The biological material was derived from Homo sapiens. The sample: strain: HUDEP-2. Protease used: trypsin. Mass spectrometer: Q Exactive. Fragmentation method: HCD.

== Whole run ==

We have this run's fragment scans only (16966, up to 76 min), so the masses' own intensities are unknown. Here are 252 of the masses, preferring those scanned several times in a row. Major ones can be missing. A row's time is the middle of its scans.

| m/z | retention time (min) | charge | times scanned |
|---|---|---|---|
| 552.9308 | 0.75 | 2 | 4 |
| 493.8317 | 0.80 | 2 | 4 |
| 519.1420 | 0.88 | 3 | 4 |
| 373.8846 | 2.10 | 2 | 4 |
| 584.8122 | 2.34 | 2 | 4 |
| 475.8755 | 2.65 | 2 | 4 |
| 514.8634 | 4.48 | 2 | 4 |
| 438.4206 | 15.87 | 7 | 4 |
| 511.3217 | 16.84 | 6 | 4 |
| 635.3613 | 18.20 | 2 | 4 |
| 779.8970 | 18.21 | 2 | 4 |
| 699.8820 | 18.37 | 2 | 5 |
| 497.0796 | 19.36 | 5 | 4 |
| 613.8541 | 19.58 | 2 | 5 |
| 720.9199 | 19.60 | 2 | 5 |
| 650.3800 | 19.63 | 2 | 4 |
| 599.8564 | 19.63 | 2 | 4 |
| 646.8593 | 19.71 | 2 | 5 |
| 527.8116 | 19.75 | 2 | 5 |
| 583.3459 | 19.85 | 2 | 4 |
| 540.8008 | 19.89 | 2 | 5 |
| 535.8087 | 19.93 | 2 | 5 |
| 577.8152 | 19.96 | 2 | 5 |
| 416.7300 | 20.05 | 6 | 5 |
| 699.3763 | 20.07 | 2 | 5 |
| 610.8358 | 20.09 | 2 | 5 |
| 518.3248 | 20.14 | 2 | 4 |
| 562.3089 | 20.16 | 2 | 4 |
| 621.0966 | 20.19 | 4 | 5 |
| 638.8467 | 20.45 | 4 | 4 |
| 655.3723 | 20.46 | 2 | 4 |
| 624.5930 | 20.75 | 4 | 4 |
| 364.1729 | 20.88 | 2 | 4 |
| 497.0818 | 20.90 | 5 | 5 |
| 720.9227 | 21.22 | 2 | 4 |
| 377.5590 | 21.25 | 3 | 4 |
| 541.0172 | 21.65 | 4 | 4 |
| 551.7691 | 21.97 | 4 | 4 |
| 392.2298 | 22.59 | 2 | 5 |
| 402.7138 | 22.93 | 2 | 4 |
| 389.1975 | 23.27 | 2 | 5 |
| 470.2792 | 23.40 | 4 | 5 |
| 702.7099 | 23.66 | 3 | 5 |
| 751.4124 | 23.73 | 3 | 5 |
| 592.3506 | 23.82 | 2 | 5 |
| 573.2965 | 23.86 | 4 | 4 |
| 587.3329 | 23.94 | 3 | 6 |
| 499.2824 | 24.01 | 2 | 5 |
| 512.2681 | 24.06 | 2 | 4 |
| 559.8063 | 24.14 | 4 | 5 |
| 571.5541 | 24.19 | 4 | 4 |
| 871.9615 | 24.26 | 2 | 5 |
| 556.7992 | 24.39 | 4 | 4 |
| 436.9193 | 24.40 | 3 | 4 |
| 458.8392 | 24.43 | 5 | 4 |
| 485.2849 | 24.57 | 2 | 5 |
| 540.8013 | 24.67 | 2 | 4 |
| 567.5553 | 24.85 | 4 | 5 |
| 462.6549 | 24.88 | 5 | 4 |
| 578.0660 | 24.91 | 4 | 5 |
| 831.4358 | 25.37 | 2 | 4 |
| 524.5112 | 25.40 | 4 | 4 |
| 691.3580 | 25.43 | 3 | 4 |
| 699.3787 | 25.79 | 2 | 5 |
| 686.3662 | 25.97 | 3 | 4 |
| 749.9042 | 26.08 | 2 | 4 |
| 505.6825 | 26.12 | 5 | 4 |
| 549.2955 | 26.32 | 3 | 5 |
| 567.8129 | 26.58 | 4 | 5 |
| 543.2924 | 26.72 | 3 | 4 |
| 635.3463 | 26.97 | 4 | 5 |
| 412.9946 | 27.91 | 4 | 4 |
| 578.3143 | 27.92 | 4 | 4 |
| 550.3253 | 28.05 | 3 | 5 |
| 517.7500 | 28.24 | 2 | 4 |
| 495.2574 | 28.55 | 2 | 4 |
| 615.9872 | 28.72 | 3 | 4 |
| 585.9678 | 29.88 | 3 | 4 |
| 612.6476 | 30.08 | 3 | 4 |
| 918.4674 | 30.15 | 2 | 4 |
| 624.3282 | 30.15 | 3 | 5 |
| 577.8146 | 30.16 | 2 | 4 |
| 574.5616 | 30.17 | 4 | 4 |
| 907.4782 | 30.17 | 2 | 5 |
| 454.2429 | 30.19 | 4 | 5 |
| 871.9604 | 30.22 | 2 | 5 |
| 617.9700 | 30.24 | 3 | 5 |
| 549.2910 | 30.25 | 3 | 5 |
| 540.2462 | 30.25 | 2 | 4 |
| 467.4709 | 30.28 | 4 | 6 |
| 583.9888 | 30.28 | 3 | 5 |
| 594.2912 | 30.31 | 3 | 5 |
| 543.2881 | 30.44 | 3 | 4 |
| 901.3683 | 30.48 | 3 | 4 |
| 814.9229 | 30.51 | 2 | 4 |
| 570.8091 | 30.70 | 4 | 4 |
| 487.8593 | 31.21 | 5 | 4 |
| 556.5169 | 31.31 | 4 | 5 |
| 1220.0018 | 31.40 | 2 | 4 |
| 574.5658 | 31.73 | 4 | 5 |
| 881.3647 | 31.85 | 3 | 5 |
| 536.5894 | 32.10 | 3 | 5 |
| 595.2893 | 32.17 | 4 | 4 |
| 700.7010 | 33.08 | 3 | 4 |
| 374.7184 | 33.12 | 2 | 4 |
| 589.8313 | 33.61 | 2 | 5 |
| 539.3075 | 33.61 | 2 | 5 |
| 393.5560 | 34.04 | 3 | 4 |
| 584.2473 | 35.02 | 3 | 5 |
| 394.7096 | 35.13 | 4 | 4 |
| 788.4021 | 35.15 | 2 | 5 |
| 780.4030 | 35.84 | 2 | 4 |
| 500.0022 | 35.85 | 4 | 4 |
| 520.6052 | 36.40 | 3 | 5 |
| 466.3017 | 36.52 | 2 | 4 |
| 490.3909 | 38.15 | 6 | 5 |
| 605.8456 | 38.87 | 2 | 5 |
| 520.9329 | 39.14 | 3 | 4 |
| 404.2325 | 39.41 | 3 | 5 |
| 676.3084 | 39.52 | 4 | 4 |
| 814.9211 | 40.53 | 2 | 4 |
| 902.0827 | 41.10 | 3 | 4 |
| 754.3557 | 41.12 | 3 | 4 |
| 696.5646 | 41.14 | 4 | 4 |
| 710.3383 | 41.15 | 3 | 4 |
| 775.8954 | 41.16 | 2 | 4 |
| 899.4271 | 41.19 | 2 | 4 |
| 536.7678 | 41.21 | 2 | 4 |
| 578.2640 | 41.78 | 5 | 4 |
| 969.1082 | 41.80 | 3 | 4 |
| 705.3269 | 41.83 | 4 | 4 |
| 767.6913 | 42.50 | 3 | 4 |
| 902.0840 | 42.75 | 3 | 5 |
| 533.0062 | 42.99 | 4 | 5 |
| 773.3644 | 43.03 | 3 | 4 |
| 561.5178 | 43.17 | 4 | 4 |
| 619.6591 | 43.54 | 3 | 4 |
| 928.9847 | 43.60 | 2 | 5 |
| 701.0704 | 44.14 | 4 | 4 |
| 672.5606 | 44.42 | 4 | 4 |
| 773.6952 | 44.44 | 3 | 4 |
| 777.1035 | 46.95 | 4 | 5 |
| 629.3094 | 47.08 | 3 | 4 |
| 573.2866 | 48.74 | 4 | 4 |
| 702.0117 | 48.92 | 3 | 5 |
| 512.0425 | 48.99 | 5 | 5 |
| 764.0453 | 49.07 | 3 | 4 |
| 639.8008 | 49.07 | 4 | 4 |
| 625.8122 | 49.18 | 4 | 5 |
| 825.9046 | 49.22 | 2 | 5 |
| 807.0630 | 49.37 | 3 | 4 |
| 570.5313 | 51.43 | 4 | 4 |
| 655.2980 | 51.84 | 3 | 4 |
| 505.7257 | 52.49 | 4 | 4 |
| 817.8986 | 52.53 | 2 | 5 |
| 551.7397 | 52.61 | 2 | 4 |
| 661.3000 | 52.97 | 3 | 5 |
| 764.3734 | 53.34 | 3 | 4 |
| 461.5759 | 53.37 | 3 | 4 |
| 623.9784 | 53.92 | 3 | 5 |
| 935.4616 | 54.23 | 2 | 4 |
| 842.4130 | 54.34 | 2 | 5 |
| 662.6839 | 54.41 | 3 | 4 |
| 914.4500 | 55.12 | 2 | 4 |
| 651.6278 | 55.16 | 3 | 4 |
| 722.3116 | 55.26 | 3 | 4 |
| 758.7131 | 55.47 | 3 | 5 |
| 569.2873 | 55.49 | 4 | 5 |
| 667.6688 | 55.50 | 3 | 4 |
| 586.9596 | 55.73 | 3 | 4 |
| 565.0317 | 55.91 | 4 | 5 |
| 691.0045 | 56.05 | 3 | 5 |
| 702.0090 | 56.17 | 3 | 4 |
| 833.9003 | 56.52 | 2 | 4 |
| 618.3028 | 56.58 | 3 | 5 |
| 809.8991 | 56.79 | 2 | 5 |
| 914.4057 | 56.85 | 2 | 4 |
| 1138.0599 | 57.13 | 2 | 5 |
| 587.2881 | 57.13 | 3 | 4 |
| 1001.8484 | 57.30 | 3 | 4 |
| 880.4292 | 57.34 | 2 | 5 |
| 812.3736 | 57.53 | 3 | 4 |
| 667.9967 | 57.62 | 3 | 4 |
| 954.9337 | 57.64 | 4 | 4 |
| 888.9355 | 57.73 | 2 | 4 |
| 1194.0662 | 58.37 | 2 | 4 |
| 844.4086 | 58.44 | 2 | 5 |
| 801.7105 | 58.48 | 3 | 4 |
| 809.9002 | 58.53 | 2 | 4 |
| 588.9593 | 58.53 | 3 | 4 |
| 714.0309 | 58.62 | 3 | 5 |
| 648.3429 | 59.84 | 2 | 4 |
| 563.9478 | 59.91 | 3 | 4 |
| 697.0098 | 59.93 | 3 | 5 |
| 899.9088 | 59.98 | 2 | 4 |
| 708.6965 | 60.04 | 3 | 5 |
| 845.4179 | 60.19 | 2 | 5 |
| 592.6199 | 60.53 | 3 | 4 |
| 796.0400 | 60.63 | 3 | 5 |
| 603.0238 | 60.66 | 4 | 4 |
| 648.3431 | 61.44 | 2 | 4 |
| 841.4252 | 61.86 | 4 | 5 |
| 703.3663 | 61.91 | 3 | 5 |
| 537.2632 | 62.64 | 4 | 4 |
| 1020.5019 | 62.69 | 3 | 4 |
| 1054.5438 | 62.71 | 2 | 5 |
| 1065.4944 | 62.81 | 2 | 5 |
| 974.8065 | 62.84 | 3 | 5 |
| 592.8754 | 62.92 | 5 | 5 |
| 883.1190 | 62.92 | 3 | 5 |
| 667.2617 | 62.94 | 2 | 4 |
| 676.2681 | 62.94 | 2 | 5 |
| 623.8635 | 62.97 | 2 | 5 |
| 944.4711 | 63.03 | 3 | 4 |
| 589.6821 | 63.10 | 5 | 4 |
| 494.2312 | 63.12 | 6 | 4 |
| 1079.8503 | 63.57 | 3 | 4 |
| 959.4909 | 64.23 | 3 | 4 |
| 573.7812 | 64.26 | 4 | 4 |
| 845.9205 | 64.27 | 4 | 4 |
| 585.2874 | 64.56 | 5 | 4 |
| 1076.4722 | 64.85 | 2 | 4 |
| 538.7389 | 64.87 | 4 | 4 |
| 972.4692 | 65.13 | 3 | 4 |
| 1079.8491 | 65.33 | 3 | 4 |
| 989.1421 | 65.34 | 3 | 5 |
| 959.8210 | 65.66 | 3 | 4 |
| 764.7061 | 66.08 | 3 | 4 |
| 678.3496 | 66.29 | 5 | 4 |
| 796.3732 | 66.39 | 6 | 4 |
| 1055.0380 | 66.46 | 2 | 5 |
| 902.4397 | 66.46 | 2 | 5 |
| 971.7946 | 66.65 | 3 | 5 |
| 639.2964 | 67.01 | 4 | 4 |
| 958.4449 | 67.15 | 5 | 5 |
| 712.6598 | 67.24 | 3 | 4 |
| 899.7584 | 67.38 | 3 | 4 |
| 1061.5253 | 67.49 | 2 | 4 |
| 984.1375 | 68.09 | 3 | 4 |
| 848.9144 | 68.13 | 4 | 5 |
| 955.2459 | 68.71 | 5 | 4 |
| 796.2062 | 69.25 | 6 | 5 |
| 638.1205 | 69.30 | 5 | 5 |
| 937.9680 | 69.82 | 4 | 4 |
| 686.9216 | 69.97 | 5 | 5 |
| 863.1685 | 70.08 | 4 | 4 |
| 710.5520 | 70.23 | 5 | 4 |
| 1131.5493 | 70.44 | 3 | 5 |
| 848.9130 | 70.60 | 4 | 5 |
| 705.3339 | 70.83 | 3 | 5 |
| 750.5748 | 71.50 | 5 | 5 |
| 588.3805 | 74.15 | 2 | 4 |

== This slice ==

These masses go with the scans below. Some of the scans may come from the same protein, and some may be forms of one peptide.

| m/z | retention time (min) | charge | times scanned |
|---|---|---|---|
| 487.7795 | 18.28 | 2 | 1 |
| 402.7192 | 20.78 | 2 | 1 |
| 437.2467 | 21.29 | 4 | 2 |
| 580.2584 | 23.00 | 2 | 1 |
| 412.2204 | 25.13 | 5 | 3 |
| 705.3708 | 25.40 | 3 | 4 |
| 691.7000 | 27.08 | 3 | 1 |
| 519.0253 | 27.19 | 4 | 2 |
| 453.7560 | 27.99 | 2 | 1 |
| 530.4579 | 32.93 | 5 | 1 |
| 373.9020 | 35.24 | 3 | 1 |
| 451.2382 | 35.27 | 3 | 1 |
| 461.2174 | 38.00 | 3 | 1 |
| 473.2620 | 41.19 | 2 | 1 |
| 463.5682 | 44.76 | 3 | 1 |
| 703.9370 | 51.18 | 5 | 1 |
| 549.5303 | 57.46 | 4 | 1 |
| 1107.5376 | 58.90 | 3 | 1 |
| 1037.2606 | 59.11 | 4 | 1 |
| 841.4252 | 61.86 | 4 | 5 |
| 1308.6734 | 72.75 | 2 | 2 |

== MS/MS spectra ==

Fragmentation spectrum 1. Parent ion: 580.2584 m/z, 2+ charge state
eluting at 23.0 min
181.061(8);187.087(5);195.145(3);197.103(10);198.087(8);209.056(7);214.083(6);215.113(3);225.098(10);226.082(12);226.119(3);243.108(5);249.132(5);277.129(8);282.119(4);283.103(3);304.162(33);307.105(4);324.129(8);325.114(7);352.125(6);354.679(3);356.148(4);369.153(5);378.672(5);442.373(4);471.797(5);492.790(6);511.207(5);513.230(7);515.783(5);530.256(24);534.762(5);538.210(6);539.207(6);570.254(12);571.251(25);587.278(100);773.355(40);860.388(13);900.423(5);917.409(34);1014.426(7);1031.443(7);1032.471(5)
Peptide: QNGSWGPEER (prob. 0.99)
Source protein: Galectin-9 (LGALS9, O00182)
What each peak is:
181.061(8) [?];187.087(5) [?];195.145(3) [?];197.103(10) [?];198.087(8) [?];209.056(7) [?];214.083(6) [?];215.113(3) [a2];225.098(10) [b2-H2O];226.082(12) [b2-NH3];226.119(3) [?];243.108(5) [b2];249.132(5) [?];277.129(8) [?];282.119(4) [b3-H2O];283.103(3) [b3-NH3];304.162(33) [y2];307.105(4) [?];324.129(8) [?];325.114(7) [?];352.125(6) [?];354.679(3) [?];356.148(4) [?];369.153(5) [b4-H2O];378.672(5) [y6-NH3++];442.373(4) [?];471.797(5) [?];492.790(6) [?];511.207(5) [?];513.230(7) [y4-NH3];515.783(5) [?];530.256(24) [y4];534.762(5) [?];538.210(6) [?];539.207(6) [?];570.254(12) [y5-NH3];571.251(25) [precursor-H2O++];587.278(100) [y5];773.355(40) [y6];860.388(13) [y7];900.423(5) [?];917.409(34) [y8];1014.426(7) [y9-NH3];1031.443(7) [y9];1032.471(5) [?]

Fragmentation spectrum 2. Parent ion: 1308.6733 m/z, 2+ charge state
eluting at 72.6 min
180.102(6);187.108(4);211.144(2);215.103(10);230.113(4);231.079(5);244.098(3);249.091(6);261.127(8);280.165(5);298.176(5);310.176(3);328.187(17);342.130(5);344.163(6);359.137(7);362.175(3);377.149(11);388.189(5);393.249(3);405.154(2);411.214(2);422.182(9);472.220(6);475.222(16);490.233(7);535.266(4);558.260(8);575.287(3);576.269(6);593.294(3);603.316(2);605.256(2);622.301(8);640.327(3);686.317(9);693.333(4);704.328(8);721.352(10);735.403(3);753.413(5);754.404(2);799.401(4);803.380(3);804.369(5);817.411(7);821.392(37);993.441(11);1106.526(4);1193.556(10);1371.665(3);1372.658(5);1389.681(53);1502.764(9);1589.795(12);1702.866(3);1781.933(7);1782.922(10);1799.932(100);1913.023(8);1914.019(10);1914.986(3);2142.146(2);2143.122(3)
Peptide: (+42.01)-DVVMTQTPLSLPVSLGDQASISC(+57.02)R (prob. 0.90)
What each peak is:
180.102(6) [?];187.108(4) [internal VS];211.144(2) [internal PL];215.103(10) [?];230.113(4) [internal TQ];231.079(5) [?];244.098(3) [?];249.091(6) [?];261.127(8) [?];280.165(5) [internal PLS-H2O];298.176(5) [internal PLS];310.176(3) [?];328.187(17) [a3];342.130(5) [?];344.163(6) [?];359.137(7) [?];362.175(3) [?];377.149(11) [?];388.189(5) [?];393.249(3) [?];405.154(2) [y3-NH3];411.214(2) [?];422.182(9) [y3];472.220(6) [?];475.222(16) [?];490.233(7) [?];535.266(4) [y4];558.260(8) [?];575.287(3) [?];576.269(6) [?];593.294(3) [?];603.316(2) [?];605.256(2) [?];622.301(8) [y5];640.327(3) [?];686.317(9) [?];693.333(4) [y6];704.328(8) [?];721.352(10) [?];735.403(3) [?];753.413(5) [?];754.404(2) [?];799.401(4) [?];803.380(3) [y7-H2O];804.369(5) [y7-NH3];817.411(7) [?];821.392(37) [y7];993.441(11) [y9];1106.526(4) [y10];1193.556(10) [y11];1371.665(3) [y13-H2O];1372.658(5) [y13-NH3];1389.681(53) [y13];1502.764(9) [y14];1589.795(12) [y15];1702.866(3) [y16];1781.933(7) [y17-H2O];1782.922(10) [y17-H2O iso1];1799.932(100) [y17];1913.023(8) [?];1914.019(10) [?];1914.986(3) [?];2142.146(2) [?];2143.122(3) [?]

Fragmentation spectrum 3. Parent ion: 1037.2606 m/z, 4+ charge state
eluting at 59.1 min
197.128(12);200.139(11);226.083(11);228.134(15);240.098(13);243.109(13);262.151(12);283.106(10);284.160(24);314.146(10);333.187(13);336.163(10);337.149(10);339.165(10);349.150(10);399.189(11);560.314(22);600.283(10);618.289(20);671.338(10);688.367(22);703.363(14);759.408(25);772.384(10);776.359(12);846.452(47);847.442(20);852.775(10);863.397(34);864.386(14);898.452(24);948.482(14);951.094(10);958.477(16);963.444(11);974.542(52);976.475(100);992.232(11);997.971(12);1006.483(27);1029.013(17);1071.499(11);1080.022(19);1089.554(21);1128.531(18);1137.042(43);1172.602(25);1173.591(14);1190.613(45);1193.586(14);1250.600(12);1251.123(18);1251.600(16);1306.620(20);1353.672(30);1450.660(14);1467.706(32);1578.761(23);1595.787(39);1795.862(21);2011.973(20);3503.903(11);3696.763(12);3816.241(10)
Peptide: LSSAKTDC(+57.02)LPVSSTAQNINFSESIQNYTDKSAQNLASR (prob. 0.99)
Source protein: RecQ-like DNA helicase BLM (BLM, P54132)
What each peak is:
197.128(12) [internal PV];200.139(11) [internal AK];226.083(11) [?];228.134(15) [internal NI];240.098(13) [?];243.109(13) [internal QN];262.151(12) [y2];283.106(10) [?];284.160(24) [internal PVS];314.146(10) [internal AQN];333.187(13) [y3];336.163(10) [?];337.149(10) [?];339.165(10) [?];349.150(10) [internal NFS];399.189(11) [?];560.314(22) [y5];600.283(10) [?];618.289(20) [?];671.338(10) [y18+++];688.367(22) [y6];703.363(14) [b7];759.408(25) [y7];772.384(10) [?];776.359(12) [?];846.452(47) [y8];847.442(20) [?];852.775(10) [?];863.397(34) [b8];864.386(14) [?];898.452(24) [y16++];948.482(14) [a9];951.094(10) [?];958.477(16) [b9-H2O];963.444(11) [?];974.542(52) [y9];976.475(100) [b9];992.232(11) [?];997.971(12) [y18-NH3++];1006.483(27) [y18++];1029.013(17) [?];1071.499(11) [y19-NH3++];1080.022(19) [y19++];1089.554(21) [y10];1128.531(18) [y20-NH3++];1137.042(43) [y20++];1172.602(25) [b11];1173.591(14) [y11-NH3];1190.613(45) [y11];1193.586(14) [y21++];1250.600(12) [y22++];1251.123(18) [?];1251.600(16) [?];1306.620(20) [?];1353.672(30) [y12];1450.660(14) [?];1467.706(32) [y13];1578.761(23) [y14-NH3];1595.787(39) [y14];1795.862(21) [y16];2011.973(20) [y18];3503.903(11) [?];3696.763(12) [?];3816.241(10) [?]

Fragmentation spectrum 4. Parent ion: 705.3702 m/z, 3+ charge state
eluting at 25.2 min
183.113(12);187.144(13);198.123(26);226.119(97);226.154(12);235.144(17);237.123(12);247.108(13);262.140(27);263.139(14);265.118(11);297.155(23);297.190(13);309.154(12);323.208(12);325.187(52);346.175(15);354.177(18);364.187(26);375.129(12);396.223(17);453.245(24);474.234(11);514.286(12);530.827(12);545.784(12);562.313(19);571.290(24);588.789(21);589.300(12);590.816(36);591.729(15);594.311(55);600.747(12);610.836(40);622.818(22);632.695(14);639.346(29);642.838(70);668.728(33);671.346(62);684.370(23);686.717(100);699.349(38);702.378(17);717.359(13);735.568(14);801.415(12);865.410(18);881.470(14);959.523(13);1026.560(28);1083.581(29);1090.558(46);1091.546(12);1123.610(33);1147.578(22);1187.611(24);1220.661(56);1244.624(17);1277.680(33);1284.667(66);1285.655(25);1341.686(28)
Peptide: (+57.02)-APQVYTIPPPKEQM(+15.99)AKDK (prob. 0.70)
What each peak is:
183.113(12) [?];187.144(13) [?];198.123(26) [a2];226.119(97) [b2];226.154(12) [?];235.144(17) [?];237.123(12) [?];247.108(13) [?];262.140(27) [y2];263.139(14) [?];265.118(11) [?];297.155(23) [?];297.190(13) [?];309.154(12) [?];323.208(12) [internal PPK];325.187(52) [internal PQV];346.175(15) [internal VYT-H2O];354.177(18) [b3];364.187(26) [internal VYT];375.129(12) [?];396.223(17) [?];453.245(24) [b4];474.234(11) [?];514.286(12) [?];530.827(12) [?];545.784(12) [y9++];562.313(19) [y10-CH4SO++];571.290(24) [?];588.789(21) [?];589.300(12) [internal PQVYT];590.816(36) [?];591.729(15) [?];594.311(55) [y10++];600.747(12) [?];610.836(40) [y11-CH4SO++];622.818(22) [?];632.695(14) [?];639.346(29) [?];642.838(70) [y11++];668.728(33) [?];671.346(62) [?];684.370(23) [?];686.717(100) [?];699.349(38) [b6-H2O];702.378(17) [internal PQVYTI];717.359(13) [b6];735.568(14) [?];801.415(12) [y7-CH4SO];865.410(18) [y7];881.470(14) [?];959.523(13) [?];1026.560(28) [y9-CH4SO];1083.581(29) [?];1090.558(46) [y9];1091.546(12) [?];1123.610(33) [y10-CH4SO];1147.578(22) [?];1187.611(24) [y10];1220.661(56) [y11-CH4SO];1244.624(17) [?];1277.680(33) [?];1284.667(66) [y11];1285.655(25) [?];1341.686(28) [?]

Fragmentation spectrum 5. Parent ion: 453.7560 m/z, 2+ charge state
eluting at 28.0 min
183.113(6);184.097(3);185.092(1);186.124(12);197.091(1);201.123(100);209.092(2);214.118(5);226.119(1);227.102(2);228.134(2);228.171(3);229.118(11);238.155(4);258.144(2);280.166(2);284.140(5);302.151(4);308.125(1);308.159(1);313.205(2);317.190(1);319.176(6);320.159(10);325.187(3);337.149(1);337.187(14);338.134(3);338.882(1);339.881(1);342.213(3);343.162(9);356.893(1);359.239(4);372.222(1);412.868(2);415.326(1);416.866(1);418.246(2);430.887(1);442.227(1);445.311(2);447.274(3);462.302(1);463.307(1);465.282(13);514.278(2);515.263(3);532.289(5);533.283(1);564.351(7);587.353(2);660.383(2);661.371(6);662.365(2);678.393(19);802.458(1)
Peptide: DINVKW(+3.99)K (prob. 0.85)
What each peak is:
183.113(6) [?];184.097(3) [?];185.092(1) [?];186.124(12) [internal NV-CO];197.091(1) [?];201.123(100) [a2];209.092(2) [?];214.118(5) [internal NV];226.119(1) [?];227.102(2) [?];228.134(2) [internal IN];228.171(3) [internal VK];229.118(11) [b2];238.155(4) [?];258.144(2) [?];280.166(2) [?];284.140(5) [?];302.151(4) [?];308.125(1) [?];308.159(1) [?];313.205(2) [?];317.190(1) [?];319.176(6) [y2-H2O];320.159(10) [y2-NH3];325.187(3) [?];337.149(1) [?];337.187(14) [y2];338.134(3) [?];338.882(1) [?];339.881(1) [?];342.213(3) [internal NVK];343.162(9) [b3];356.893(1) [?];359.239(4) [?];372.222(1) [?];412.868(2) [?];415.326(1) [?];416.866(1) [?];418.246(2) [internal VKW(+3.99)];430.887(1) [?];442.227(1) [b4];445.311(2) [?];447.274(3) [y3-H2O];462.302(1) [?];463.307(1) [?];465.282(13) [y3];514.278(2) [?];515.263(3) [?];532.289(5) [internal NVKW(+3.99)];533.283(1) [?];564.351(7) [y4];587.353(2) [?];660.383(2) [?];661.371(6) [y5-NH3];662.365(2) [?];678.393(19) [y5];802.458(1) [?]

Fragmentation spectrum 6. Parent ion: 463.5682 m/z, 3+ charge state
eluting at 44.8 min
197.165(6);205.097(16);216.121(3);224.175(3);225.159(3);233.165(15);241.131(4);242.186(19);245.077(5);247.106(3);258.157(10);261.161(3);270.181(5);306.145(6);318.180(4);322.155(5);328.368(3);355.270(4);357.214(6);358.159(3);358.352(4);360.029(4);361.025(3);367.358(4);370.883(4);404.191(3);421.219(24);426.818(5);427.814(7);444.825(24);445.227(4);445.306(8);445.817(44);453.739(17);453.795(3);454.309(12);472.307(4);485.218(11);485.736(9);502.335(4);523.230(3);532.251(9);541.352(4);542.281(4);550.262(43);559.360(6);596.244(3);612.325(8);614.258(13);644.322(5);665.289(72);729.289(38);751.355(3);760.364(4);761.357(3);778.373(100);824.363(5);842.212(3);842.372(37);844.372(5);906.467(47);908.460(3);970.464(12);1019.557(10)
Peptide: TGFLKIDEYM(+15.99)R (prob. 0.99)
Source protein: Protein phosphatase 1B (PPM1B, O75688)
What each peak is:
197.165(6) [?];205.097(16) [?];216.121(3) [?];224.175(3) [?];225.159(3) [?];233.165(15) [?];241.131(4) [?];242.186(19) [?];245.077(5) [?];247.106(3) [?];258.157(10) [y2-CH4SO];261.161(3) [?];270.181(5) [?];306.145(6) [b3];318.180(4) [?];322.155(5) [y2];328.368(3) [?];355.270(4) [?];357.214(6) [?];358.159(3) [?];358.352(4) [?];360.029(4) [?];361.025(3) [?];367.358(4) [?];370.883(4) [?];404.191(3) [?];421.219(24) [y3-CH4SO];426.818(5) [?];427.814(7) [?];444.825(24) [?];445.227(4) [?];445.306(8) [?];445.817(44) [?];453.739(17) [y7-CH4SO++];453.795(3) [?];454.309(12) [?];472.307(4) [?];485.218(11) [y3];485.736(9) [y7++];502.335(4) [?];523.230(3) [?];532.251(9) [?];541.352(4) [?];542.281(4) [y8++];550.262(43) [y4-CH4SO];559.360(6) [?];596.244(3) [y4-H2O];612.325(8) [y10-CH4SO++];614.258(13) [y4];644.322(5) [y10++];665.289(72) [y5-CH4SO];729.289(38) [y5];751.355(3) [?];760.364(4) [?];761.357(3) [?];778.373(100) [y6-CH4SO];824.363(5) [y6-H2O];842.212(3) [?];842.372(37) [y6];844.372(5) [?];906.467(47) [y7-CH4SO];908.460(3) [?];970.464(12) [y7];1019.557(10) [y8-CH4SO]

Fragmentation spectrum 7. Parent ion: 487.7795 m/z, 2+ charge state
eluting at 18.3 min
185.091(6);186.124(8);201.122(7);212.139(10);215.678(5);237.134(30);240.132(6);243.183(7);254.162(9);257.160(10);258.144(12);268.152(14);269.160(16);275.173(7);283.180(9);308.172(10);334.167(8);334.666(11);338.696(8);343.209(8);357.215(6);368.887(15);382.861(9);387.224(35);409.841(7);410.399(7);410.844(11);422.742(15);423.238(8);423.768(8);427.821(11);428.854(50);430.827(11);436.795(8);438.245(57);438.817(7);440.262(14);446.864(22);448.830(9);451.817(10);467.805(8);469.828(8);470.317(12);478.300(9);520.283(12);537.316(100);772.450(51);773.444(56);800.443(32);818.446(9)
Peptide: (+42.01)-AAPRPPPAR (prob. 0.70)
Source protein: Ataxin-10 (ATXN10, Q9UBB4), if the peptide is right
What each peak is:
185.091(6) [b2];186.124(8) [?];201.122(7) [?];212.139(10) [?];215.678(5) [?];237.134(30) [?];240.132(6) [?];243.183(7) [?];254.162(9) [internal PR];257.160(10) [?];258.144(12) [?];268.152(14) [b5++];269.160(16) [y5++];275.173(7) [?];283.180(9) [?];308.172(10) [?];334.167(8) [?];334.666(11) [?];338.696(8) [y6-NH3++];343.209(8) [y3];357.215(6) [?];368.887(15) [?];382.861(9) [?];387.224(35) [y7-NH3++];409.841(7) [?];410.399(7) [?];410.844(11) [?];422.742(15) [y8-NH3++];423.238(8) [y4-NH3];423.768(8) [?];427.821(11) [?];428.854(50) [?];430.827(11) [?];436.795(8) [?];438.245(57) [b4];438.817(7) [?];440.262(14) [y4];446.864(22) [?];448.830(9) [?];451.817(10) [?];467.805(8) [?];469.828(8) [?];470.317(12) [?];478.300(9) [?];520.283(12) [y5-NH3];537.316(100) [y5];772.450(51) [a8];773.444(56) [y7-NH3];800.443(32) [b8];818.446(9) [?]

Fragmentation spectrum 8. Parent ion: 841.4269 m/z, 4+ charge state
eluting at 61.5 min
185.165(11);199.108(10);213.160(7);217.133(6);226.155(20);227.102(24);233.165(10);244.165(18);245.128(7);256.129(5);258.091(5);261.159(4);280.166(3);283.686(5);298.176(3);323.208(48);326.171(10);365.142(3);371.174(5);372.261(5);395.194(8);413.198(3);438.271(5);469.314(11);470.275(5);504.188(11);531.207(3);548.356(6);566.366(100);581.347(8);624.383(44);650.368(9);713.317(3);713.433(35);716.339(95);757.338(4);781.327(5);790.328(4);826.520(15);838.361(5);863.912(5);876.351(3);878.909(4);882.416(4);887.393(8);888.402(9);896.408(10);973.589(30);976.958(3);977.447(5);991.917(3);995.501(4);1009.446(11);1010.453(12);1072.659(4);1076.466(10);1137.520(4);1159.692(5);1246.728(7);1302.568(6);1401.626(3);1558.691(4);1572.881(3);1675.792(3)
Peptide: C(+57.02)PTC(+57.02)PTC(+57.02)HK(+42.01)C(+57.02)PVPELLGGPSVFIFPPKPK (prob. 0.85)
What each peak is:
185.165(11) [?];199.108(10) [?];213.160(7) [?];217.133(6) [?];226.155(20) [y2-H2O];227.102(24) [?];233.165(10) [?];244.165(18) [y2];245.128(7) [?];256.129(5) [?];258.091(5) [b2];261.159(4) [?];280.166(3) [?];283.686(5) [y5++];298.176(3) [?];323.208(48) [internal PPK];326.171(10) [internal VPE];365.142(3) [?];371.174(5) [?];372.261(5) [y3];395.194(8) [?];413.198(3) [?];438.271(5) [?];469.314(11) [y4];470.275(5) [internal FPPK];504.188(11) [?];531.207(3) [?];548.356(6) [?];566.366(100) [y5];581.347(8) [?];624.383(44) [?];650.368(9) [?];713.317(3) [?];713.433(35) [y6];716.339(95) [?];757.338(4) [?];781.327(5) [?];790.328(4) [?];826.520(15) [y7];838.361(5) [?];863.912(5) [?];876.351(3) [?];878.909(4) [?];882.416(4) [?];887.393(8) [?];888.402(9) [?];896.408(10) [?];973.589(30) [y8];976.958(3) [?];977.447(5) [?];991.917(3) [?];995.501(4) [?];1009.446(11) [?];1010.453(12) [?];1072.659(4) [y9];1076.466(10) [?];1137.520(4) [?];1159.692(5) [y10];1246.728(7) [?];1302.568(6) [?];1401.626(3) [?];1558.691(4) [?];1572.881(3) [?];1675.792(3) [?]

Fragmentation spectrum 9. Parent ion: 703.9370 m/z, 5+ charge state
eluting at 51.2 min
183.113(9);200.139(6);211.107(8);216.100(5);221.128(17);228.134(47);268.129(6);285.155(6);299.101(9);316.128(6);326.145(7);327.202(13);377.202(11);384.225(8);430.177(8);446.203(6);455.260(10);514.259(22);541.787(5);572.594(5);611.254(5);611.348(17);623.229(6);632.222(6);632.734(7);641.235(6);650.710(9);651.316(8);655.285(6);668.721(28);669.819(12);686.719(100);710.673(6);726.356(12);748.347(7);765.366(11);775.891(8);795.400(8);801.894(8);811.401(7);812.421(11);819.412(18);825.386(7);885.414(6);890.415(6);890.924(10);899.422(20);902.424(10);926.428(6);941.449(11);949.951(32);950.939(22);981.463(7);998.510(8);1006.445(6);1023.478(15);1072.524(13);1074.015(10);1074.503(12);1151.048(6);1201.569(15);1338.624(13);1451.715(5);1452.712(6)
Peptide: LNVQK(+27.99)SNWEAGNTFTC(+57.02)SVLHEGLHNHHTEK (prob. 0.85)
What each peak is:
183.113(9) [?];200.139(6) [a2];211.107(8) [b2-NH3];216.100(5) [?];221.128(17) [?];228.134(47) [b2];268.129(6) [?];285.155(6) [internal QK(+27.99)];299.101(9) [?];316.128(6) [internal WE];326.145(7) [?];327.202(13) [b3];377.202(11) [y3];384.225(8) [internal VQK(+27.99)];430.177(8) [?];446.203(6) [?];455.260(10) [b4];514.259(22) [y4];541.787(5) [?];572.594(5) [?];611.254(5) [?];611.348(17) [b5];623.229(6) [?];632.222(6) [?];632.734(7) [?];641.235(6) [?];650.710(9) [?];651.316(8) [y5];655.285(6) [?];668.721(28) [?];669.819(12) [y11++];686.719(100) [?];710.673(6) [?];726.356(12) [y12++];748.347(7) [?];765.366(11) [y6];775.891(8) [y13++];795.400(8) [b7-NH3];801.894(8) [?];811.401(7) [?];812.421(11) [b7];819.412(18) [y14++];825.386(7) [?];885.414(6) [?];890.415(6) [y15-H2O++];890.924(10) [y15-H2O++ iso1];899.422(20) [y15++];902.424(10) [y7];926.428(6) [?];941.449(11) [?];949.951(32) [y16++];950.939(22) [?];981.463(7) [b8-NH3];998.510(8) [b8];1006.445(6) [?];1023.478(15) [y17++];1072.524(13) [y9];1074.015(10) [y18++];1074.503(12) [?];1151.048(6) [?];1201.569(15) [y10];1338.624(13) [y11];1451.715(5) [y12];1452.712(6) [y12 iso1]

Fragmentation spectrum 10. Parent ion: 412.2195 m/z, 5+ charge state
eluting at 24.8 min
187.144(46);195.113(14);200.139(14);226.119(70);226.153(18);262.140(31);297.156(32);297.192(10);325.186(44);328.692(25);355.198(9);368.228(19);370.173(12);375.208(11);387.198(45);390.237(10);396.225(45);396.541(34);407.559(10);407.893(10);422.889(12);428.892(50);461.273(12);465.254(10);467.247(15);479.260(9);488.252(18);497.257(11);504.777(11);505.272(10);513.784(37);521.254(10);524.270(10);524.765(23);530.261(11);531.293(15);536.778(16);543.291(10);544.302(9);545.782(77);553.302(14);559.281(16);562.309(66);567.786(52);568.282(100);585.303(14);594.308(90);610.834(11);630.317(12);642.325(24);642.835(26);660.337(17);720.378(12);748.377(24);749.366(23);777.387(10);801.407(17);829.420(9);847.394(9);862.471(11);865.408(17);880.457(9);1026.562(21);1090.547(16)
Peptide: APQVYTIPPPKEQM(+15.99)AKDK (prob. 0.99)
What each peak is:
187.144(46) [?];195.113(14) [?];200.139(14) [?];226.119(70) [?];226.153(18) [?];262.140(31) [y2];297.156(32) [b3];297.192(10) [?];325.186(44) [internal PQV];328.692(25) [?];355.198(9) [internal PKE];368.228(19) [a4];370.173(12) [?];375.208(11) [?];387.198(45) [?];390.237(10) [y3];396.225(45) [b4];396.541(34) [y10+++];407.559(10) [?];407.893(10) [?];422.889(12) [?];428.892(50) [y11+++];461.273(12) [y4];465.254(10) [y8-CH4SO++];467.247(15) [?];479.260(9) [?];488.252(18) [y8-H2O++];497.257(11) [y8++];504.777(11) [?];505.272(10) [?];513.784(37) [y9-CH4SO++];521.254(10) [?];524.270(10) [?];524.765(23) [?];530.261(11) [?];531.293(15) [?];536.778(16) [y9-H2O++];543.291(10) [?];544.302(9) [?];545.782(77) [y9++];553.302(14) [?];559.281(16) [?];562.309(66) [y10-CH4SO++];567.786(52) [?];568.282(100) [?];585.303(14) [y10-H2O++];594.308(90) [y10++];610.834(11) [y11-CH4SO++];630.317(12) [?];642.325(24) [b6-H2O];642.835(26) [y11++];660.337(17) [b6];720.378(12) [?];748.377(24) [?];749.366(23) [?];777.387(10) [?];801.407(17) [y7-CH4SO];829.420(9) [?];847.394(9) [y7-H2O];862.471(11) [?];865.408(17) [y7];880.457(9) [?];1026.562(21) [y9-CH4SO];1090.547(16) [y9]

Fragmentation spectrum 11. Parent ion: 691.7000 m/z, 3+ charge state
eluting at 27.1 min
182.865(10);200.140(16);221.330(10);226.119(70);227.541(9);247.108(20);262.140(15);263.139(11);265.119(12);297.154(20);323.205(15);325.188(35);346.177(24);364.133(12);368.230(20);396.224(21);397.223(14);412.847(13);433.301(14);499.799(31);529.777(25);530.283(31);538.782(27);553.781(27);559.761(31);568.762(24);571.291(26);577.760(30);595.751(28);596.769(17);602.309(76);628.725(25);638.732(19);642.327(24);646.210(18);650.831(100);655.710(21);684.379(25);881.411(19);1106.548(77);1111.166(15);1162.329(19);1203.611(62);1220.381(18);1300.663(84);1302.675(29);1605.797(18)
Peptide: APQVYTIPPPKEQM(+31.99)AKDK (prob. 0.40)
What each peak is:
182.865(10) [?];200.140(16) [internal AK];221.330(10) [?];226.119(70) [internal PQ];227.541(9) [?];247.108(20) [internal YT-H2O];262.140(15) [y2];263.139(11) [internal VY];265.119(12) [internal YT];297.154(20) [b3];323.205(15) [?];325.188(35) [internal PQV];346.177(24) [?];364.133(12) [?];368.230(20) [a4];396.224(21) [b4];397.223(14) [?];412.847(13) [?];433.301(14) [?];499.799(31) [?];529.777(25) [?];530.283(31) [?];538.782(27) [?];553.781(27) [y9++];559.761(31) [?];568.762(24) [?];571.291(26) [?];577.760(30) [?];595.751(28) [?];596.769(17) [?];602.309(76) [y10++];628.725(25) [?];638.732(19) [?];642.327(24) [b6-H2O];646.210(18) [?];650.831(100) [y11++];655.710(21) [?];684.379(25) [?];881.411(19) [y7];1106.548(77) [y9];1111.166(15) [?];1162.329(19) [?];1203.611(62) [y10];1220.381(18) [?];1300.663(84) [y11];1302.675(29) [?];1605.797(18) [?]

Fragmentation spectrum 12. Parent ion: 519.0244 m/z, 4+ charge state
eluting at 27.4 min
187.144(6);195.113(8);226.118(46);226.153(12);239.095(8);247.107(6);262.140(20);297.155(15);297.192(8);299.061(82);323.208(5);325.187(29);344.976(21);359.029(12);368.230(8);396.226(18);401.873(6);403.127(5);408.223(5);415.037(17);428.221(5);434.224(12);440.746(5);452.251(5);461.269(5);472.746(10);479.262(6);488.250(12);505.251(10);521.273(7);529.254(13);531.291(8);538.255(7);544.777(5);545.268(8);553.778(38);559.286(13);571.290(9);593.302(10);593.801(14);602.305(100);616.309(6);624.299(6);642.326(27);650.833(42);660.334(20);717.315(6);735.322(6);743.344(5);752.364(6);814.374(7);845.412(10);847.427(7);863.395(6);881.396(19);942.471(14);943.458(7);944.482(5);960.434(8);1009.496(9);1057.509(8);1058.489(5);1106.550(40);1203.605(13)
Against scan 10, the neutral mass is about 16.01 Da heavier. Recurring here: scan 10's b3, b4, b6, y2 and y4. Shifted by that mass, divided by the ion's charge: that scan's y7 to 881.396, y8++ to 505.251, y9 to 1106.550, y9++ to 553.778, y10++ to 602.305.
Peptide: APQVYTIPPPKEQM(+31.99)AKDK (prob. 0.90)
What each peak is:
187.144(6) [?];195.113(8) [internal PP];226.118(46) [internal PQ];226.153(12) [internal PK];239.095(8) [?];247.107(6) [?];262.140(20) [y2];297.155(15) [b3];297.192(8) [?];299.061(82) [?];323.208(5) [internal PPK];325.187(29) [internal PQV];344.976(21) [?];359.029(12) [?];368.230(8) [a4];396.226(18) [b4];401.873(6) [y10+++];403.127(5) [?];408.223(5) [?];415.037(17) [?];428.221(5) [?];434.224(12) [y11+++];440.746(5) [?];452.251(5) [internal PPKE];461.269(5) [y4];472.746(10) [?];479.262(6) [?];488.250(12) [internal PQVY];505.251(10) [y8++];521.273(7) [?];529.254(13) [?];531.291(8) [a5];538.255(7) [?];544.777(5) [y9-H2O++];545.268(8) [y9-NH3++];553.778(38) [y9++];559.286(13) [b5];571.290(9) [?];593.302(10) [y10-H2O++];593.801(14) [y10-H2O++ iso1];602.305(100) [y10++];616.309(6) [?];624.299(6) [y5];642.326(27) [b6-H2O];650.833(42) [y11++];660.334(20) [b6];717.315(6) [?];735.322(6) [?];743.344(5) [?];752.364(6) [y6];814.374(7) [?];845.412(10) [?];847.427(7) [?];863.395(6) [y7-H2O];881.396(19) [y7];942.471(14) [?];943.458(7) [?];944.482(5) [y16-NH3++];960.434(8) [?];1009.496(9) [y8];1057.509(8) [?];1058.489(5) [?];1106.550(40) [y9];1203.605(13) [y10]

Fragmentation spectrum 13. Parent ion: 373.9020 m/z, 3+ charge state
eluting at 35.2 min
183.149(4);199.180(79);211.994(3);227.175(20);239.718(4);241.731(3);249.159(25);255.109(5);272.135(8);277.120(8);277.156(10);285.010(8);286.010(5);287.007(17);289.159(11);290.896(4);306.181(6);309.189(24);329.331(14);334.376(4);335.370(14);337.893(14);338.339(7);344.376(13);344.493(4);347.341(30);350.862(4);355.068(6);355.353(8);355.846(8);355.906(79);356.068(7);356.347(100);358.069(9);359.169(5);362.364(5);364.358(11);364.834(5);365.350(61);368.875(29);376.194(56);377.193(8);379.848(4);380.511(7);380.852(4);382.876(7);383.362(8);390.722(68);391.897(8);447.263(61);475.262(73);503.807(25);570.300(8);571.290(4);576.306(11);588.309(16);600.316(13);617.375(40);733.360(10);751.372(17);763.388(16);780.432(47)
Peptide: LLIYKISNR (prob. 0.99)
Source protein: Immunoglobulin kappa variable 2-24 (IGKV2-24, A0A0C4DH68)
What each peak is:
183.149(4) [?];199.180(79) [a2];211.994(3) [?];227.175(20) [b2];239.718(4) [?];241.731(3) [?];249.159(25) [?];255.109(5) [?];272.135(8) [y2-NH3];277.120(8) [?];277.156(10) [?];285.010(8) [?];286.010(5) [?];287.007(17) [?];289.159(11) [y2];290.896(4) [?];306.181(6) [?];309.189(24) [y5++];329.331(14) [?];334.376(4) [?];335.370(14) [?];337.893(14) [?];338.339(7) [?];344.376(13) [?];344.493(4) [?];347.341(30) [?];350.862(4) [?];355.068(6) [?];355.353(8) [?];355.846(8) [?];355.906(79) [?];356.068(7) [?];356.347(100) [?];358.069(9) [?];359.169(5) [y3-NH3];362.364(5) [?];364.358(11) [?];364.834(5) [?];365.350(61) [?];368.875(29) [?];376.194(56) [y3];377.193(8) [?];379.848(4) [?];380.511(7) [?];380.852(4) [?];382.876(7) [?];383.362(8) [?];390.722(68) [y6++];391.897(8) [?];447.263(61) [y7++];475.262(73) [?];503.807(25) [y8++];570.300(8) [?];571.290(4) [?];576.306(11) [?];588.309(16) [?];600.316(13) [?];617.375(40) [y5];733.360(10) [?];751.372(17) [?];763.388(16) [?];780.432(47) [y6]

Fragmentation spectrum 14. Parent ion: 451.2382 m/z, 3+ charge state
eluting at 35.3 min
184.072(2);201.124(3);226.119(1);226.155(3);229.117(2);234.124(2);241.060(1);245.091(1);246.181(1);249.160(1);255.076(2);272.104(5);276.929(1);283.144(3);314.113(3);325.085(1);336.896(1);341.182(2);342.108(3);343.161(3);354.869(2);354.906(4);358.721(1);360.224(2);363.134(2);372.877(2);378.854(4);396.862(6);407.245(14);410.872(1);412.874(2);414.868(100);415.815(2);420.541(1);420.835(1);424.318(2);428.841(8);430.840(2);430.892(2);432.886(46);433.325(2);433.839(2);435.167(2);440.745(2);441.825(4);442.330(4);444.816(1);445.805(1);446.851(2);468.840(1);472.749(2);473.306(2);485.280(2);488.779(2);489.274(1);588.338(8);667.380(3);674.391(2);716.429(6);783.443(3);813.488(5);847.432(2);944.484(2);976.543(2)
Peptide: NNFYPKDINVK (prob. 0.90)
What each peak is:
184.072(2) [?];201.124(3) [?];226.119(1) [?];226.155(3) [?];229.117(2) [?];234.124(2) [?];241.060(1) [?];245.091(1) [?];246.181(1) [y2];249.160(1) [?];255.076(2) [?];272.104(5) [?];276.929(1) [?];283.144(3) [?];314.113(3) [?];325.085(1) [?];336.896(1) [?];341.182(2) [?];342.108(3) [?];343.161(3) [?];354.869(2) [?];354.906(4) [?];358.721(1) [y6++];360.224(2) [y3];363.134(2) [?];372.877(2) [?];378.854(4) [?];396.862(6) [?];407.245(14) [y7++];410.872(1) [?];412.874(2) [?];414.868(100) [?];415.815(2) [?];420.541(1) [?];420.835(1) [?];424.318(2) [?];428.841(8) [?];430.840(2) [?];430.892(2) [?];432.886(46) [?];433.325(2) [?];433.839(2) [?];435.167(2) [?];440.745(2) [?];441.825(4) [?];442.330(4) [?];444.816(1) [?];445.805(1) [?];446.851(2) [?];468.840(1) [?];472.749(2) [?];473.306(2) [y4];485.280(2) [?];488.779(2) [y8++];489.274(1) [?];588.338(8) [y5];667.380(3) [?];674.391(2) [?];716.429(6) [y6];783.443(3) [?];813.488(5) [y7];847.432(2) [?];944.484(2) [?];976.543(2) [y8]

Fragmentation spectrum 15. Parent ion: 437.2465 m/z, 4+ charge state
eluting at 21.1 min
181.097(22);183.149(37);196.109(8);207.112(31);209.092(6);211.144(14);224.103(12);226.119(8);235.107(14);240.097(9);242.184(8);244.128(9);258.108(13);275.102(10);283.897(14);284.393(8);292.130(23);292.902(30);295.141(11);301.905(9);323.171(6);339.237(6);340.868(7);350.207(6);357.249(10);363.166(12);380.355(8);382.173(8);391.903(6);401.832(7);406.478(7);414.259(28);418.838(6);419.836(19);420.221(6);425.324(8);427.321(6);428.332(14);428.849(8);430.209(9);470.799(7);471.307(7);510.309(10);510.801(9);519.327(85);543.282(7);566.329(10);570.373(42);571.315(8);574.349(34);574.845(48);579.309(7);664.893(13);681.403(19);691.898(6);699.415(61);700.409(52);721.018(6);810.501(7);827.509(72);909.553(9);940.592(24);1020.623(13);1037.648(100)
Peptide: SSTAAYQPIKEGRPIK (prob. 0.99)
Source protein: RecQ-like DNA helicase BLM (BLM, P54132)
What each peak is:
181.097(22) [?];183.149(37) [internal PI-CO];196.109(8) [?];207.112(31) [internal AY-CO];209.092(6) [?];211.144(14) [internal PI];224.103(12) [?];226.119(8) [internal QP];235.107(14) [internal AY];240.097(9) [?];242.184(8) [y2-H2O];244.128(9) [internal TAA];258.108(13) [b3-H2O];275.102(10) [?];283.897(14) [?];284.393(8) [?];292.130(23) [internal YQ];292.902(30) [?];295.141(11) [?];301.905(9) [?];323.171(6) [?];339.237(6) [y3-H2O];340.868(7) [?];350.207(6) [y6++];357.249(10) [y3];363.166(12) [internal AYQ];380.355(8) [?];382.173(8) [?];391.903(6) [?];401.832(7) [?];406.478(7) [?];414.259(28) [y7++];418.838(6) [?];419.836(19) [?];420.221(6) [?];425.324(8) [?];427.321(6) [?];428.332(14) [?];428.849(8) [?];430.209(9) [?];470.799(7) [y8++];471.307(7) [?];510.309(10) [?];510.801(9) [?];519.327(85) [y9++];543.282(7) [?];566.329(10) [?];570.373(42) [y5];571.315(8) [?];574.349(34) [y10-H2O++];574.845(48) [y10-NH3++];579.309(7) [?];664.893(13) [y11++];681.403(19) [y6-H2O];691.898(6) [y12-NH3++];699.415(61) [y6];700.409(52) [y12++];721.018(6) [?];810.501(7) [?];827.509(72) [y7];909.553(9) [?];940.592(24) [y8];1020.623(13) [y9-NH3];1037.648(100) [y9]

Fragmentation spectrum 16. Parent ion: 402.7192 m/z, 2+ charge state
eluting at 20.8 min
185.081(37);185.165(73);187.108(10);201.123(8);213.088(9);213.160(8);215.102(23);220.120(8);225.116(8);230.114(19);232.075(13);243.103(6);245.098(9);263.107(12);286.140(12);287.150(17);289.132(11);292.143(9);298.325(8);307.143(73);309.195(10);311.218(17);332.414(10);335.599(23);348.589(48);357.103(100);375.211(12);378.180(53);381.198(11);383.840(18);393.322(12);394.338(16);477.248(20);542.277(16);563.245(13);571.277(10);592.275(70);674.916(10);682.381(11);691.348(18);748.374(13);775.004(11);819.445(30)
Peptide: LVDVAC(+57.02)K (prob. 0.98)
Source protein: Integrator complex subunit 4 (INTS4, Q96HW7) (or a close relative)
What each peak is:
185.081(37) [?];185.165(73) [a2];187.108(10) [?];201.123(8) [?];213.088(9) [?];213.160(8) [b2];215.102(23) [?];220.120(8) [?];225.116(8) [?];230.114(19) [?];232.075(13) [?];243.103(6) [?];245.098(9) [?];263.107(12) [?];286.140(12) [internal DVA];287.150(17) [?];289.132(11) [y2-H2O];292.143(9) [?];298.325(8) [?];307.143(73) [y2];309.195(10) [?];311.218(17) [?];332.414(10) [?];335.599(23) [?];348.589(48) [?];357.103(100) [?];375.211(12) [?];378.180(53) [y3];381.198(11) [?];383.840(18) [?];393.322(12) [?];394.338(16) [?];477.248(20) [y4];542.277(16) [?];563.245(13) [?];571.277(10) [?];592.275(70) [y5];674.916(10) [?];682.381(11) [?];691.348(18) [y6];748.374(13) [?];775.004(11) [?];819.445(30) [?]

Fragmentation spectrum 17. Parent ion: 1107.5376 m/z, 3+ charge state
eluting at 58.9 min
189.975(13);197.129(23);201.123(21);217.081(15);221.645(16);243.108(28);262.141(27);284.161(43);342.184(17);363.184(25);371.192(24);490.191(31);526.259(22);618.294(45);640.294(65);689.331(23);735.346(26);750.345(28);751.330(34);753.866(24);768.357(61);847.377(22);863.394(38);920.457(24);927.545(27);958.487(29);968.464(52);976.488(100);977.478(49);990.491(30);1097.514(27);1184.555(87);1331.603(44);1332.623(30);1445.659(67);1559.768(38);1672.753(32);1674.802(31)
Peptide: LSSAKTDC(+57.02)LPVSSTAQNINFSESIQNYTDK via the M+2 peak (prob. 0.85)
Source protein: RecQ-like DNA helicase BLM (BLM, P54132)
What each peak is:
189.975(13) [?];197.129(23) [internal PV];201.123(21) [b2];217.081(15) [internal TD];221.645(16) [?];243.108(28) [internal QN];262.141(27) [y2];284.161(43) [internal PVS];342.184(17) [?];363.184(25) [y3];371.192(24) [internal PVSS];490.191(31) [?];526.259(22) [y4];618.294(45) [?];640.294(65) [y5];689.331(23) [?];735.346(26) [?];750.345(28) [y6-H2O];751.330(34) [y6-NH3];753.866(24) [?];768.357(61) [y6];847.377(22) [?];863.394(38) [b8];920.457(24) [?];927.545(27) [?];958.487(29) [?];968.464(52) [y8];976.488(100) [b9];977.478(49) [?];990.491(30) [?];1097.514(27) [y9];1184.555(87) [y10];1331.603(44) [y11];1332.623(30) [?];1445.659(67) [y12];1559.768(38) [?];1672.753(32) [y14];1674.802(31) [?]

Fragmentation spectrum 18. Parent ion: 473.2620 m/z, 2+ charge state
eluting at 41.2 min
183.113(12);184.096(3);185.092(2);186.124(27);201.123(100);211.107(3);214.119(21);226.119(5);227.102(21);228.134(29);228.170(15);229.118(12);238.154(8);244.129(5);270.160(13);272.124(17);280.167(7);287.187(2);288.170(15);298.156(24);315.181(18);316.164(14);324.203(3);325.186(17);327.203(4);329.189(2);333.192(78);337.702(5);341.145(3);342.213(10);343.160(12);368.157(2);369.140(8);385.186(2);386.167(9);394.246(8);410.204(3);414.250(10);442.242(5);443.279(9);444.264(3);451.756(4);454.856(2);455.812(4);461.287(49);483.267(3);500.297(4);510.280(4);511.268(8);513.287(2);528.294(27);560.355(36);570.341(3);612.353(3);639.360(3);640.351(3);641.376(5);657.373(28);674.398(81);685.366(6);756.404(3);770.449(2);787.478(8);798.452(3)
Peptide: (+43.01)-DINVKWK (prob. 0.85)
What each peak is:
183.113(12) [?];184.096(3) [?];185.092(2) [?];186.124(27) [internal NV-CO];201.123(100) [?];211.107(3) [?];214.119(21) [internal NV];226.119(5) [?];227.102(21) [?];228.134(29) [internal IN];228.170(15) [internal VK];229.118(12) [?];238.154(8) [?];244.129(5) [a2];270.160(13) [?];272.124(17) [b2];280.167(7) [?];287.187(2) [?];288.170(15) [?];298.156(24) [?];315.181(18) [y2-H2O];316.164(14) [y2-NH3];324.203(3) [?];325.186(17) [?];327.203(4) [internal INV];329.189(2) [y5-NH3++];333.192(78) [y2];337.702(5) [y5++];341.145(3) [?];342.213(10) [internal NVK];343.160(12) [?];368.157(2) [b3-H2O];369.140(8) [b3-NH3];385.186(2) [?];386.167(9) [b3];394.246(8) [y6++];410.204(3) [?];414.250(10) [internal VKW];442.242(5) [?];443.279(9) [y3-H2O];444.264(3) [y3-NH3];451.756(4) [?];454.856(2) [?];455.812(4) [?];461.287(49) [y3];483.267(3) [?];500.297(4) [?];510.280(4) [?];511.268(8) [?];513.287(2) [?];528.294(27) [internal NVKW];560.355(36) [y4];570.341(3) [?];612.353(3) [?];639.360(3) [?];640.351(3) [?];641.376(5) [?];657.373(28) [y5-NH3];674.398(81) [y5];685.366(6) [?];756.404(3) [?];770.449(2) [y6-NH3];787.478(8) [y6];798.452(3) [?]

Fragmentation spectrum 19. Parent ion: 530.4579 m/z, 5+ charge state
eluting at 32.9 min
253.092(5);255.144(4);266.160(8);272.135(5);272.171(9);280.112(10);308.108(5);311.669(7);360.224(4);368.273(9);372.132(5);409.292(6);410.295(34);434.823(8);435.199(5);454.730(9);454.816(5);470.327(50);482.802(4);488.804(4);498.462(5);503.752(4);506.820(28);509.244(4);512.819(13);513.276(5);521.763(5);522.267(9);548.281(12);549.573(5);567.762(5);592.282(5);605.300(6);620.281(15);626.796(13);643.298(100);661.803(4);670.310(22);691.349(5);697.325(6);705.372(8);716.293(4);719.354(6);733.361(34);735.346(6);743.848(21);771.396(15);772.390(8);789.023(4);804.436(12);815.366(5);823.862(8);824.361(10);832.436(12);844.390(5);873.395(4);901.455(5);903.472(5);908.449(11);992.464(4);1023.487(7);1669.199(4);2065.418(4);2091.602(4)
Peptide: AVLYRN(+0.98)GQVC(+57.02)FSTQDHKPC(+57.02)NPR (prob. 0.80) / AVLYRNGQVC(+57.02)FSTQDHKPC(+57.02)NPR via the M+1 peak (prob. 0.05)
The extra dalton could be deamidation or an isotope peak.
Source protein: Protein phosphatase 1B (PPM1B, O75688)
What each peak is (top candidate):
253.092(5) [?];255.144(4) [y2-NH3];266.160(8) [?];272.135(5) [?];272.171(9) [y2];280.112(10) [?];308.108(5) [?];311.669(7) [?];360.224(4) [?];368.273(9) [?];372.132(5) [internal PC(+57.02)N];409.292(6) [?];410.295(34) [?];434.823(8) [?];435.199(5) [internal YRN(+0.98)];454.730(9) [y7++];454.816(5) [?];470.327(50) [?];482.802(4) [?];488.804(4) [?];498.462(5) [?];503.752(4) [?];506.820(28) [?];509.244(4) [internal QDHK];512.819(13) [?];513.276(5) [?];521.763(5) [?];522.267(9) [?];548.281(12) [internal LYRN(+0.98)];549.573(5) [y13+++];567.762(5) [y9-NH3++];592.282(5) [?];605.300(6) [?];620.281(15) [?];626.796(13) [y10++];643.298(100) [y5];661.803(4) [y11-NH3++];670.310(22) [y11++];691.349(5) [?];697.325(6) [?];705.372(8) [?];716.293(4) [?];719.354(6) [?];733.361(34) [?];735.346(6) [?];743.848(21) [y12++];771.396(15) [y6];772.390(8) [?];789.023(4) [y19+++];804.436(12) [?];815.366(5) [?];823.862(8) [y13++];824.361(10) [y13++ iso1];832.436(12) [?];844.390(5) [?];873.395(4) [y14++];901.455(5) [?];903.472(5) [b8];908.449(11) [y7];992.464(4) [?];1023.487(7) [y8];1669.199(4) [?];2065.418(4) [?];2091.602(4) [?]

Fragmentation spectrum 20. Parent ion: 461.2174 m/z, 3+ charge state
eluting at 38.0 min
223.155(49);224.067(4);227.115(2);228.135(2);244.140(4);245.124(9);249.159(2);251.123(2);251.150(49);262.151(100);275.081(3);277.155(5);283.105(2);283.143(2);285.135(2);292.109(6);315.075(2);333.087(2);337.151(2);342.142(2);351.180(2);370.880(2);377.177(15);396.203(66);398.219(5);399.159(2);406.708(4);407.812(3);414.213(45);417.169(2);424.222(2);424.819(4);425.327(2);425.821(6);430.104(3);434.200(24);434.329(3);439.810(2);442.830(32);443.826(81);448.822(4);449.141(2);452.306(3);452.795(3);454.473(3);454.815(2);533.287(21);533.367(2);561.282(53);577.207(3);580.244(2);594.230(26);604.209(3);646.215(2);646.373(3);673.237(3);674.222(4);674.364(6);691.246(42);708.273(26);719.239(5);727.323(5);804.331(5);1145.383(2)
Peptide: HIYFINC(+57.02)GDSR (prob. 0.99)
Source protein: Protein phosphatase 1B (PPM1B, O75688)
What each peak is:
223.155(49) [a2];224.067(4) [?];227.115(2) [?];228.135(2) [internal IN];244.140(4) [y2-H2O];245.124(9) [y2-NH3];249.159(2) [internal IY-CO];251.123(2) [?];251.150(49) [b2];262.151(100) [y2];275.081(3) [internal NC(+57.02)];277.155(5) [internal IY];283.105(2) [?];283.143(2) [?];285.135(2) [?];292.109(6) [?];315.075(2) [?];333.087(2) [internal C(+57.02)GD];337.151(2) [?];342.142(2) [?];351.180(2) [?];370.880(2) [?];377.177(15) [y3];396.203(66) [b3-H2O];398.219(5) [?];399.159(2) [?];406.708(4) [?];407.812(3) [?];414.213(45) [b3];417.169(2) [y4-NH3];424.222(2) [internal IYF];424.819(4) [?];425.327(2) [?];425.821(6) [?];430.104(3) [?];434.200(24) [y4];434.329(3) [?];439.810(2) [?];442.830(32) [?];443.826(81) [?];448.822(4) [?];449.141(2) [?];452.306(3) [?];452.795(3) [?];454.473(3) [?];454.815(2) [?];533.287(21) [a4];533.367(2) [?];561.282(53) [b4];577.207(3) [y5-NH3];580.244(2) [?];594.230(26) [y5];604.209(3) [?];646.215(2) [?];646.373(3) [a5];673.237(3) [?];674.222(4) [?];674.364(6) [b5];691.246(42) [y6-NH3];708.273(26) [y6];719.239(5) [?];727.323(5) [?];804.331(5) [y7-NH3];1145.383(2) [?]

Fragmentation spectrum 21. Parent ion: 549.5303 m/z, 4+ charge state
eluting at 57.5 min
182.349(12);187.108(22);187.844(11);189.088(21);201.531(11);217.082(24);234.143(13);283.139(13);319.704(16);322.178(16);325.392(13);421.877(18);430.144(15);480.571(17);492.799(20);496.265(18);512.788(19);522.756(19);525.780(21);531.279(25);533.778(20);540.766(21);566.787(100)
Peptide: no confident match

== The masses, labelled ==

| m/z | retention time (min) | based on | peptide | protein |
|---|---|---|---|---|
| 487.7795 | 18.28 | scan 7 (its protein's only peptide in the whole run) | (+42.01)-AAPRPPPAR (uncertain) | ATXN10, if the peptide is right (rests on one peptide) |
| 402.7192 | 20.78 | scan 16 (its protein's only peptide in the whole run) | LVDVAC(+57.02)K | INTS4 (or a close relative) (rests on one peptide) |
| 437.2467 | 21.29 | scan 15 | SSTAAYQPIKEGRPIK | BLM |
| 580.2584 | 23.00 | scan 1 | QNGSWGPEER | LGALS9 |
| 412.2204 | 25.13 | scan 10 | APQVYTIPPPKEQM(+15.99)AKDK | - |
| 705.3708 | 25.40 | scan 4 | (+57.02)-APQVYTIPPPKEQM(+15.99)AKDK (uncertain) | - |
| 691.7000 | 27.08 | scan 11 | APQVYTIPPPKEQM(+31.99)AKDK (only a guess) | - |
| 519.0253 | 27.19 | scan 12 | APQVYTIPPPKEQM(+31.99)AKDK | - |
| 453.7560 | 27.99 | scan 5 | DINVKW(+3.99)K | - |
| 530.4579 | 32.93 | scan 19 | AVLYRN(+0.98)GQVC(+57.02)FSTQDHKPC(+57.02)NPR (uncertain) | PPM1B |
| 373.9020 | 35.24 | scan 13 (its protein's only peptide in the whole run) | LLIYKISNR | IGKV2-24 (rests on one peptide) |
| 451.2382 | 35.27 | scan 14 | NNFYPKDINVK | - |
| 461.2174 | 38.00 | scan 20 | HIYFINC(+57.02)GDSR | PPM1B |
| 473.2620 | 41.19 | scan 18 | (+43.01)-DINVKWK | - |
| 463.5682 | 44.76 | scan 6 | TGFLKIDEYM(+15.99)R | PPM1B |
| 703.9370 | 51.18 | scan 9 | LNVQK(+27.99)SNWEAGNTFTC(+57.02)SVLHEGLHNHHTEK | - |
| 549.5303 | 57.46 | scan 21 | no label | - |
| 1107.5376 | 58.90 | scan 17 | LSSAKTDC(+57.02)LPVSSTAQNINFSESIQNYTDK via the M+2 peak | BLM |
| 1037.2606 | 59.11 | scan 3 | LSSAKTDC(+57.02)LPVSSTAQNINFSESIQNYTDKSAQNLASR | BLM |
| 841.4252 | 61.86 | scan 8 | C(+57.02)PTC(+57.02)PTC(+57.02)HK(+42.01)C(+57.02)PVPELLGGPSVFIFPPKPK | - |
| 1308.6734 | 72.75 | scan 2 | (+42.01)-DVVMTQTPLSLPVSLGDQASISC(+57.02)R | - |

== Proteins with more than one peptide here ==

- Scans 3, 15 and 17: 3 peptides of RecQ-like DNA helicase BLM (BLM, P54132). These scans cover residues 579-594 and 600-637 of its 1417 residues.
- Scans 6, 19 and 20: 3 peptides of Protein phosphatase 1B (PPM1B, O75688). These scans cover residues 108-118 and 143-175 of its 479 residues.